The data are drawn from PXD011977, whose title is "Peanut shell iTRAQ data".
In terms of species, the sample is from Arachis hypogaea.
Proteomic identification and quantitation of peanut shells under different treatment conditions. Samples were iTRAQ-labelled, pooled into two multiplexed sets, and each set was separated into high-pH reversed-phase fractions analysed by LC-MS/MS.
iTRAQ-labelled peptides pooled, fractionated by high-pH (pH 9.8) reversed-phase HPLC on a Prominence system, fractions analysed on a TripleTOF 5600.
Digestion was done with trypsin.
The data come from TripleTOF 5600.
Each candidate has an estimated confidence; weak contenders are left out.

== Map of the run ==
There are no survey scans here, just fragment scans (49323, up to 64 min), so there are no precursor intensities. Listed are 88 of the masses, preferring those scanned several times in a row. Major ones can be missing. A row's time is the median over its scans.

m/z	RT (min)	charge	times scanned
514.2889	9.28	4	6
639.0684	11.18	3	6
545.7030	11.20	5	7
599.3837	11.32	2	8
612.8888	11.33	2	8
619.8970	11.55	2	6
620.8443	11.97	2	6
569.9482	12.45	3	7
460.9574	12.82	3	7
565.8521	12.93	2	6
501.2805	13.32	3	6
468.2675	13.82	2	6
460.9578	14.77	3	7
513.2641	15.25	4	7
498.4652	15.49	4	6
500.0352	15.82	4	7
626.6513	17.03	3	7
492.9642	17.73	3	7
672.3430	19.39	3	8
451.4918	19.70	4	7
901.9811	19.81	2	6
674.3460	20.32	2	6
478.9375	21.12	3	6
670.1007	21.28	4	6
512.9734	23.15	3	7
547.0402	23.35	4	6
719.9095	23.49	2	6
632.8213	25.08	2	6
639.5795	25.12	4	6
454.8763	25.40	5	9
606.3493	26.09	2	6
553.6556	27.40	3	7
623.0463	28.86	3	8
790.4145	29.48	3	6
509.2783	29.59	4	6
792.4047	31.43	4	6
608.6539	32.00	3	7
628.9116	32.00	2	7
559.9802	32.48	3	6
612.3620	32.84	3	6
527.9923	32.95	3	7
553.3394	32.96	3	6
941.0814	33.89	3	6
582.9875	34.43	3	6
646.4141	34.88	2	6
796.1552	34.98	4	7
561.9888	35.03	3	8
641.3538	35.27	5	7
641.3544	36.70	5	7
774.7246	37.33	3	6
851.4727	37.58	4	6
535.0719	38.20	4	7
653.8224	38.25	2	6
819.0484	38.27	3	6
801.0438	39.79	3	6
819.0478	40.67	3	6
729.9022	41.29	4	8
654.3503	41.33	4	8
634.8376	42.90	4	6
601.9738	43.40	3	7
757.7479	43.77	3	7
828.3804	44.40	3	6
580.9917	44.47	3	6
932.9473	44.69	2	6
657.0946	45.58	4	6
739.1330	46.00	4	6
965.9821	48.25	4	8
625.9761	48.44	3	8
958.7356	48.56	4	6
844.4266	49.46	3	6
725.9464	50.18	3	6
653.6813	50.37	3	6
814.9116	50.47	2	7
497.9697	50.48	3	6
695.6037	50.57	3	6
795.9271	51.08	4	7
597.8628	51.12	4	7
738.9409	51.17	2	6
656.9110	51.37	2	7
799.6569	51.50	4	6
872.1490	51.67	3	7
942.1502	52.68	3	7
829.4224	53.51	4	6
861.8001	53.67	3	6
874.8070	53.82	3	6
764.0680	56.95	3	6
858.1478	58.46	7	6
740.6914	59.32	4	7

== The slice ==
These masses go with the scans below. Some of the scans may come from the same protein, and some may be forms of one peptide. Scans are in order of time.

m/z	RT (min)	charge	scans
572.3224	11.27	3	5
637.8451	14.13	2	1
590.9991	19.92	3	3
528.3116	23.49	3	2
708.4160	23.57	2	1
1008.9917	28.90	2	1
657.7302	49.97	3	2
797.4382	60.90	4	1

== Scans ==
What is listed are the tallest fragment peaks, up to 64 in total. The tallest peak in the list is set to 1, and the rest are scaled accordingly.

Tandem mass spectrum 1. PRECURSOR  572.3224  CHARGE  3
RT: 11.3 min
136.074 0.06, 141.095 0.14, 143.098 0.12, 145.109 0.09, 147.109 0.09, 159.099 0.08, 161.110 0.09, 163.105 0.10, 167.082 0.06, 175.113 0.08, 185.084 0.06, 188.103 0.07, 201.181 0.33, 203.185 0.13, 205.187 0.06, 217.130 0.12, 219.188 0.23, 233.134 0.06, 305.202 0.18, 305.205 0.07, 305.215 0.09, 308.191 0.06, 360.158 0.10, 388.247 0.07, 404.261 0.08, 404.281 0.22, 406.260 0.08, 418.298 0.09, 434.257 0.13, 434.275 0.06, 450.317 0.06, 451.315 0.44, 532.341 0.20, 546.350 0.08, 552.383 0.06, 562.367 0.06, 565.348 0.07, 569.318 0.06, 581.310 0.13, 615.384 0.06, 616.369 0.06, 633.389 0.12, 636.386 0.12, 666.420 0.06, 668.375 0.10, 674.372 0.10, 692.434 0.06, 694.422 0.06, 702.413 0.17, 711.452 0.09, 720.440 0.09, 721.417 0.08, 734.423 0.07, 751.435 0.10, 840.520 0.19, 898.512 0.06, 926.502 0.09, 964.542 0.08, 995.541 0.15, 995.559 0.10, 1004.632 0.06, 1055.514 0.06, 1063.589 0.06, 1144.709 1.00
Candidate peptides:
* [+304.2054]-VQTSPFDGQK[+304.2054] - 99%
Source protein: phosphoglucomutase (alpha-D-glucose-1,6-bisphosphate-dependent) (Ahy_A05g022320, A0A444Z2W0)
Ions assigned:
  451.315 y1+
  636.386 y3+
  751.435 y4+
  995.541 y6+
  404.281 b1+
  532.341 b2+
  633.389 b3+
  964.542 b6+
  615.384 b3-H2O+
  616.369 b3-NH3+
  702.413 b4-H2O+
  360.158 PFD internal
  305.215 intact tag

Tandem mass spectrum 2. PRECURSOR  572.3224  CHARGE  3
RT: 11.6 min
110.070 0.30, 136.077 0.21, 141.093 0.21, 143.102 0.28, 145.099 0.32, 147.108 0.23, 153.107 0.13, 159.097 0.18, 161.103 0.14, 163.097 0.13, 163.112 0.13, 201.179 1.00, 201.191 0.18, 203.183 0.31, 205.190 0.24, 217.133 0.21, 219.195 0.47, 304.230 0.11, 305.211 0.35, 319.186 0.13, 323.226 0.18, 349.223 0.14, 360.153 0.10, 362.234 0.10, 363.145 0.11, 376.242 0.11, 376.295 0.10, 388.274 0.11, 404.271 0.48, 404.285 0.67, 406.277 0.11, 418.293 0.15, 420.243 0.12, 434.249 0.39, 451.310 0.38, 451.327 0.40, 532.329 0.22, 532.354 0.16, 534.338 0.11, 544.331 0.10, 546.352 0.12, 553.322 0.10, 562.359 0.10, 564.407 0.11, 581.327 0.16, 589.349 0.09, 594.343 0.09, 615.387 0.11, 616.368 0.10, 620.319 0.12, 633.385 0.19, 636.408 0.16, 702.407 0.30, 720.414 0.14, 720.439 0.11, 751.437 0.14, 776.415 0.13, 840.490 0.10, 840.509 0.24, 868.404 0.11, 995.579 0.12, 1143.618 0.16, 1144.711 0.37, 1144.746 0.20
The same precursor as scan 1 and at about the same time. Recurring here: that scan's b1+, b3+, y1+ and y4+.
Candidate peptides:
* [+304.2054]-VQTSPFDGQK[+304.2054] - 99%
Source protein: phosphoglucomutase (alpha-D-glucose-1,6-bisphosphate-dependent) (Ahy_A05g022320, A0A444Z2W0)
Ions assigned:
  451.310 y1+
  636.408 y3+
  751.437 y4+
  404.285 b1+
  633.385 b3+
  720.414 b4+
  562.359 y2-NH3+
  615.387 b3-H2O+
  616.368 b3-NH3+
  702.407 b4-H2O+

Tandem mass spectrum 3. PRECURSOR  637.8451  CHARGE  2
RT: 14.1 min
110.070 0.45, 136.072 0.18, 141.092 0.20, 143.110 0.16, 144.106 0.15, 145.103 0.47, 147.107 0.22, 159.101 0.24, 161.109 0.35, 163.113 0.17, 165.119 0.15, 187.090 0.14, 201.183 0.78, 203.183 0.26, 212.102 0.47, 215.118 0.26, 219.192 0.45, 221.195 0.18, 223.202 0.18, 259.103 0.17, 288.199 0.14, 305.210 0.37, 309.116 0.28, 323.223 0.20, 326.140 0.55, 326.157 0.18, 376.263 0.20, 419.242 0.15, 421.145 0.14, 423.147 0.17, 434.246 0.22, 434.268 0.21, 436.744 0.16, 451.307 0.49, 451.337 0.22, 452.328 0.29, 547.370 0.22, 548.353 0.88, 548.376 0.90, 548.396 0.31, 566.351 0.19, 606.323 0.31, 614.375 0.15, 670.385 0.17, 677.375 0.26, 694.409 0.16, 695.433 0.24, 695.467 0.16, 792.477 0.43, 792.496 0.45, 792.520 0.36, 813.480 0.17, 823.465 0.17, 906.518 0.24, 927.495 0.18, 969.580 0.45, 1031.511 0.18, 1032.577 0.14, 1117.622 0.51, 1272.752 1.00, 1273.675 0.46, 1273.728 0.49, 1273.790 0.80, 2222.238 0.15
Candidate peptides: unknown

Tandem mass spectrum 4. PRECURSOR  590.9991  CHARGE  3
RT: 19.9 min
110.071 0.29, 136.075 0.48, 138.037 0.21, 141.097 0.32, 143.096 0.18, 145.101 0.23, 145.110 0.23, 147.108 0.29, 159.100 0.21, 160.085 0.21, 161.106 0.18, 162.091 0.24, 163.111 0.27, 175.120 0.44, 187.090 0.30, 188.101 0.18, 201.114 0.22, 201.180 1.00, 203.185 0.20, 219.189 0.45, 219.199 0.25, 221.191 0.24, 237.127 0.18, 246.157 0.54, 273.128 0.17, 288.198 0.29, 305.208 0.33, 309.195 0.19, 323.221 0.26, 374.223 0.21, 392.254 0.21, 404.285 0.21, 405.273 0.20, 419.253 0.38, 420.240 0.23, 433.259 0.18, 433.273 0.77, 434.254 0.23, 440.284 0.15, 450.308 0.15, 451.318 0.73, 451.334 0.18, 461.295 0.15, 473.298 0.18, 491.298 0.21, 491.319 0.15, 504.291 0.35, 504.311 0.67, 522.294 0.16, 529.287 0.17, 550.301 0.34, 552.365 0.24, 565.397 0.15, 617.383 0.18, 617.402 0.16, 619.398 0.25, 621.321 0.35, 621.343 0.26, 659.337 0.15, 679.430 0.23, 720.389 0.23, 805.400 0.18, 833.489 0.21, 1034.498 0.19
Candidate peptides:
* [+304.2054]-QALTDQMDLK[+304.2054] - 95%
Source protein: ADP-ribosylation factor-like protein 8A (Ahy_B05g079696, A0A444ZAM2)
Ions assigned:
  451.318 y1+
  679.430 y3+
  433.273 b1+
  504.311 b2+
  617.383 b3+
  405.273 a1+

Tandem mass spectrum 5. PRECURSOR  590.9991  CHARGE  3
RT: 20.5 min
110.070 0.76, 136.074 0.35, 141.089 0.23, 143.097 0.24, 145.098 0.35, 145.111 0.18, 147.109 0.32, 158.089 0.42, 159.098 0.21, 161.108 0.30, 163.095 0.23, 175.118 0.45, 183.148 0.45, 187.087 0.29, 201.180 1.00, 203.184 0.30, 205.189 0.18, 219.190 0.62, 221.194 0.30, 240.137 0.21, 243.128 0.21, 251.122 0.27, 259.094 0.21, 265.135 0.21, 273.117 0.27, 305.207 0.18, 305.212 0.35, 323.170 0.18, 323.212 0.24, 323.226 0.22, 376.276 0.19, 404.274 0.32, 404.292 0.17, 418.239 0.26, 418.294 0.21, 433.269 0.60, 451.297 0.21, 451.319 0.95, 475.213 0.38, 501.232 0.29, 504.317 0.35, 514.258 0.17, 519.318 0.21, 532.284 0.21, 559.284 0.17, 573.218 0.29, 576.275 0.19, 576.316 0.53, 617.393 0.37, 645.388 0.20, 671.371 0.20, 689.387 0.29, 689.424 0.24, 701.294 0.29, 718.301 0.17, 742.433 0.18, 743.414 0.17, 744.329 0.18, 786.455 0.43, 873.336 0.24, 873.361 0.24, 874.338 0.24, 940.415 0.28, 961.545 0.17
Same precursor as scan 4. The peaks in common include that scan's b1+, b2+, b3+ and y1+.
Candidate peptides:
* [+304.2054]-QALTDQMDLK[+304.2054] - 90%
Source protein: ADP-ribosylation factor-like protein 8A (Ahy_B05g079696, A0A444ZAM2)
Ions assigned:
  451.319 y1+
  433.269 b1+
  504.317 b2+
  617.393 b3+
  305.212 intact tag

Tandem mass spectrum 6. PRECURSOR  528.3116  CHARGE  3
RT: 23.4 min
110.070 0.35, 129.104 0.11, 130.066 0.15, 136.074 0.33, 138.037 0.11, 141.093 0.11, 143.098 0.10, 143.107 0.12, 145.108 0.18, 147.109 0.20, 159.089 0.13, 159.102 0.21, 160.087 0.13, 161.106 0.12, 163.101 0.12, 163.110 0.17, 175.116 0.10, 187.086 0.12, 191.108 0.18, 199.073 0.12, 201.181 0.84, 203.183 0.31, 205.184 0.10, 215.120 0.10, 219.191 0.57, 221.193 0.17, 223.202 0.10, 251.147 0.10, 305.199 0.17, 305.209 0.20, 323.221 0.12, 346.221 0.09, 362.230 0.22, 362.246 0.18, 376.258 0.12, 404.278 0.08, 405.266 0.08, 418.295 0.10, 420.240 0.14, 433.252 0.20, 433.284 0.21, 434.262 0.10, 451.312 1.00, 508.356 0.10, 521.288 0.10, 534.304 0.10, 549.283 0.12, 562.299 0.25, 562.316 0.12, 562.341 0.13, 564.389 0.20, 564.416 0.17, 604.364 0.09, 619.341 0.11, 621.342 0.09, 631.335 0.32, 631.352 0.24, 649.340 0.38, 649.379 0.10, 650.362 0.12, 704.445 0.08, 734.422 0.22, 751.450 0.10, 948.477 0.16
Candidate peptides:
* [+304.2054]-GAESIADALK[+304.2054] - 98%
Source protein: Protein NLRC3 (Ahy_B05g078171, A0A444Z6G1)
Ions assigned:
  451.312 y1+
  564.389 y2+
  362.230 b1+
  562.316 b3+
  649.340 b4+
  948.477 b7+
  631.335 b4-H2O+
  405.266 a2+
  534.304 a3+
  621.342 a4+
  305.209 intact tag

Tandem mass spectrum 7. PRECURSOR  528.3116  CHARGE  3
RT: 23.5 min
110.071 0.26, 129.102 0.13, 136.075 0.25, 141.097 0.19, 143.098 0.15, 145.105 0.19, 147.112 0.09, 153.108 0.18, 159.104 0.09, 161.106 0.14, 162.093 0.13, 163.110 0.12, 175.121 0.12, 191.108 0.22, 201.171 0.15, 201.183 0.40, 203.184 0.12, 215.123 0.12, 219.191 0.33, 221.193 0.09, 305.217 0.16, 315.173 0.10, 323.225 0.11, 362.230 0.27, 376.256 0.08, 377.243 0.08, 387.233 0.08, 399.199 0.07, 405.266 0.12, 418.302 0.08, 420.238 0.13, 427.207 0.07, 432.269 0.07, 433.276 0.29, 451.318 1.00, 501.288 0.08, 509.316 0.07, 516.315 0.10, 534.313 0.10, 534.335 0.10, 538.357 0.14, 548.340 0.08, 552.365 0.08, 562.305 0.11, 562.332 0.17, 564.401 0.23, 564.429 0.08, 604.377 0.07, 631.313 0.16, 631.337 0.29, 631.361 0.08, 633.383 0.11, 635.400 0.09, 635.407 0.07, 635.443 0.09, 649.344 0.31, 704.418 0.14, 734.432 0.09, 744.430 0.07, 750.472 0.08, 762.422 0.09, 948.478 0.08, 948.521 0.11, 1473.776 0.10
The same precursor as scan 6 and at about the same time. The peaks in common include scan 6's b1+, b3+, b4+, b7+, y1+ and y2+.
Candidate peptides:
* [+304.2054]-GAESIADALK[+304.2054] - 99%
Source protein: Protein NLRC3 (Ahy_B05g078171, A0A444Z6G1)
Ions assigned:
  451.318 y1+
  564.401 y2+
  635.443 y3+
  750.472 y4+
  362.230 b1+
  433.276 b2+
  562.305 b3+
  649.344 b4+
  762.422 b5+
  948.478 b7+
  631.337 b4-H2O+
  744.430 b5-H2O+
  534.313 a3+
  734.432 a5+

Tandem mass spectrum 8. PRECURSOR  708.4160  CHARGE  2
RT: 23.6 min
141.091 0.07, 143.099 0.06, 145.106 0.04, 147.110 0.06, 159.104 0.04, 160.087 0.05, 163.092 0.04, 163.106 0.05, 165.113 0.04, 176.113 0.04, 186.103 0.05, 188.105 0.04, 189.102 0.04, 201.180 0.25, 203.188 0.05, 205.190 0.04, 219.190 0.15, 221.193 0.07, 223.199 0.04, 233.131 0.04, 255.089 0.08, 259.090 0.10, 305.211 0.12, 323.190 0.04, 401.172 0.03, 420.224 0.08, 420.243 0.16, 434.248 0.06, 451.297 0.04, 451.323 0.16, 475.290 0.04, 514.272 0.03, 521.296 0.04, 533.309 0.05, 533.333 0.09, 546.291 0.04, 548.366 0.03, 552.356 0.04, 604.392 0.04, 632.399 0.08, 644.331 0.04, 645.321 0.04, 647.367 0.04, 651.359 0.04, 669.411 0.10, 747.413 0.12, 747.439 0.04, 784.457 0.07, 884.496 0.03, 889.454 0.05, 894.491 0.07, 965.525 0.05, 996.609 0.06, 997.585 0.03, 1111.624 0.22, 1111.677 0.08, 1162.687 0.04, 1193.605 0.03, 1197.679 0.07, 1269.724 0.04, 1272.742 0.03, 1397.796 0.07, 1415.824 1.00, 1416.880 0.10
Candidate peptides:
* [+304.2054]-DLVDFAK[+304.2054] - 99%
Source protein: TOM1-like protein (Ahy_A07g033859, A0A445CAC1)
Ions assigned:
  451.323 y1+
  784.457 y4+
  996.609 y6+
  420.243 b1+
  533.333 b2+
  632.399 b3+
  747.413 b4+
  894.491 b5+
  965.525 b6+
  604.392 a3+

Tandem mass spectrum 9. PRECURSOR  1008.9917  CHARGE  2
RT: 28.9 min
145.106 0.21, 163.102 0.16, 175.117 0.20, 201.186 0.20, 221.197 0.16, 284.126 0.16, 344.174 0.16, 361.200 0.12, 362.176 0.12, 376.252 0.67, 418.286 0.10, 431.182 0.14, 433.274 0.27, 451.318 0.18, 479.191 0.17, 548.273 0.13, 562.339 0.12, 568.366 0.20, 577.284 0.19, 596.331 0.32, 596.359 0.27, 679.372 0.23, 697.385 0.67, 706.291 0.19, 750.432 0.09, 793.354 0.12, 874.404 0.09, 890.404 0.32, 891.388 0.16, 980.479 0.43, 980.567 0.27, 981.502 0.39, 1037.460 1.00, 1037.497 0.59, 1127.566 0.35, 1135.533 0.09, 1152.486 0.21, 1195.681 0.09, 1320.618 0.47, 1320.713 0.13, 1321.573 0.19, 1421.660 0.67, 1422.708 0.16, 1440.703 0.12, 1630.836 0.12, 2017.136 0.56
Candidate peptides:
* [+304.2054]-AGYTPADFPSESEWR - 99%
Source protein: Glutathione synthetase (Ahy_B06g081108, A0A444YK58)
Ions assigned:
  175.117 y1+
  361.200 y2+
  577.284 y4+
  793.354 y6+
  890.404 y7+
  1037.460 y8+
  1152.486 y9+
  1421.660 y12+
  376.252 b1+
  433.274 b2+
  596.331 b3+
  697.385 b4+
  1127.566 b8+
  1440.703 b11+
  344.174 y2-NH3+
  679.372 b4-H2O+
  1422.708 b11-H2O+
  284.126 PAD internal

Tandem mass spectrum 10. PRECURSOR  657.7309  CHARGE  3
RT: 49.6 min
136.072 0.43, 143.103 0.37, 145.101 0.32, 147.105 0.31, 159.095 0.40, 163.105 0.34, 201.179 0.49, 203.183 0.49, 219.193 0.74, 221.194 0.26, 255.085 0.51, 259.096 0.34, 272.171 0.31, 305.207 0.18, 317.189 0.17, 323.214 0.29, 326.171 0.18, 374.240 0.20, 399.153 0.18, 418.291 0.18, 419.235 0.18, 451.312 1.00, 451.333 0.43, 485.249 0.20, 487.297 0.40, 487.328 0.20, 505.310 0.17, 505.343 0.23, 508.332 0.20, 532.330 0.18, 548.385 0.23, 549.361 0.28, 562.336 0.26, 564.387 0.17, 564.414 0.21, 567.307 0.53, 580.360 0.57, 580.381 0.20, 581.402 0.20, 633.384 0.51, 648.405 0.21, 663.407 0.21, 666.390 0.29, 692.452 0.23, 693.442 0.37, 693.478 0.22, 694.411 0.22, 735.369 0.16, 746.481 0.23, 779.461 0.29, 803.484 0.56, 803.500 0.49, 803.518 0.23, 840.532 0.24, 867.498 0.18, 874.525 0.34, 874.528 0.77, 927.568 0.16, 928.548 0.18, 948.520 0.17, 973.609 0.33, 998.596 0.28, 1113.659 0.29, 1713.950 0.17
Candidate peptides:
* [+304.2054]-SLQLGAVASFLEK[+304.2054] - 99%
Source protein: RNA helicase (Ahy_A02g005704, A0A445E7Q7)
Ions assigned:
  451.312 y1+
  580.360 y2+
  693.442 y3+
  998.596 y6+
  633.384 b3+
  746.481 b4+
  803.500 b5+
  874.528 b6+
  973.609 b7+
  1113.659 b9-H2O+

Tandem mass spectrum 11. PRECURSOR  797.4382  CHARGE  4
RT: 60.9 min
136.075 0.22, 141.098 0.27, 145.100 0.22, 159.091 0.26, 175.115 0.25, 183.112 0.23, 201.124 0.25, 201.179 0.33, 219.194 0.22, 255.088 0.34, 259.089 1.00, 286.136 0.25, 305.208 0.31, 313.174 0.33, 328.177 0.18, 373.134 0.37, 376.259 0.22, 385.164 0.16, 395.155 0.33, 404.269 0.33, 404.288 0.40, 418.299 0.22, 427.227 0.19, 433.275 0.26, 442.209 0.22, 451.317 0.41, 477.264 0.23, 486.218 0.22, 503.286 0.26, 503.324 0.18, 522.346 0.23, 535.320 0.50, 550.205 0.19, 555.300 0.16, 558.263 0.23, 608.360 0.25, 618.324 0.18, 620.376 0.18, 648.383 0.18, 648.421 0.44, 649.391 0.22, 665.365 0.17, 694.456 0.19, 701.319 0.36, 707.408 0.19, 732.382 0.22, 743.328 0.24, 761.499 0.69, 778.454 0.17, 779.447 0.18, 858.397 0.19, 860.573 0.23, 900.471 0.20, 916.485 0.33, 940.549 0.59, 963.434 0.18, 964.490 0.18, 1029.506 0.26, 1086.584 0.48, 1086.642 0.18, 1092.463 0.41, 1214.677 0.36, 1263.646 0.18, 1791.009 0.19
Candidate peptides:
* [+304.2054]-VMLLVNN[+0.9840]TADEQLLIQGLALNDSLQR - 30%
* [+304.2054]-VMLLVN[+0.9840]NTADEQLLIQGLALNDSLQR - 25%
* [+304.2054]-VMLLVNNTADEQLLIQGLALNDSLQR via the M+1 peak - 20%
* [+304.2054]-VMLLVNNTADEQLLIQ[+0.9840]GLALNDSLQR - 5%
Source protein: TOM1-like protein (Ahy_A07g033859, A0A445CAC1), if the peptide is right
Ions assigned under the best match:
  503.286 y4+
  618.324 y5+
  916.485 y8+
  1086.584 y10+
  404.288 b1+
  535.320 b2+
  761.499 b4+
  860.573 b5+

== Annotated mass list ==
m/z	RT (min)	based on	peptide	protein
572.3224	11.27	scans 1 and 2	[+304.2054]-VQTSPFDGQK[+304.2054]	phosphoglucomutase (alpha-D-glucose-1,6-bisphosphate-dependent) (A0A444Z2W0)
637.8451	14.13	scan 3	no label	-
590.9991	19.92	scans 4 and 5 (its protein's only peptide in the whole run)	[+304.2054]-QALTDQMDLK[+304.2054]	ADP-ribosylation factor-like protein 8A (A0A444ZAM2) (rests on one peptide)
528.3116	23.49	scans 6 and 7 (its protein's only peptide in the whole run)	[+304.2054]-GAESIADALK[+304.2054]	Protein NLRC3 (A0A444Z6G1) (rests on one peptide)
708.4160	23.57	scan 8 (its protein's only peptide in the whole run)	[+304.2054]-DLVDFAK[+304.2054]	TOM1-like protein (A0A445CAC1) (rests on one peptide)
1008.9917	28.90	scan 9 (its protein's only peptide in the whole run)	[+304.2054]-AGYTPADFPSESEWR	Glutathione synthetase (A0A444YK58) (rests on one peptide)
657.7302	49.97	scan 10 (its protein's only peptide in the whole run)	[+304.2054]-SLQLGAVASFLEK[+304.2054]	RNA helicase (A0A445E7Q7) (rests on one peptide)
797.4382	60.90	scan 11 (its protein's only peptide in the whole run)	[+304.2054]-VMLLVNN[+0.9840]TADEQLLIQGLALNDSLQR (only a guess)	TOM1-like protein (A0A445CAC1), if the peptide is right (rests on one peptide)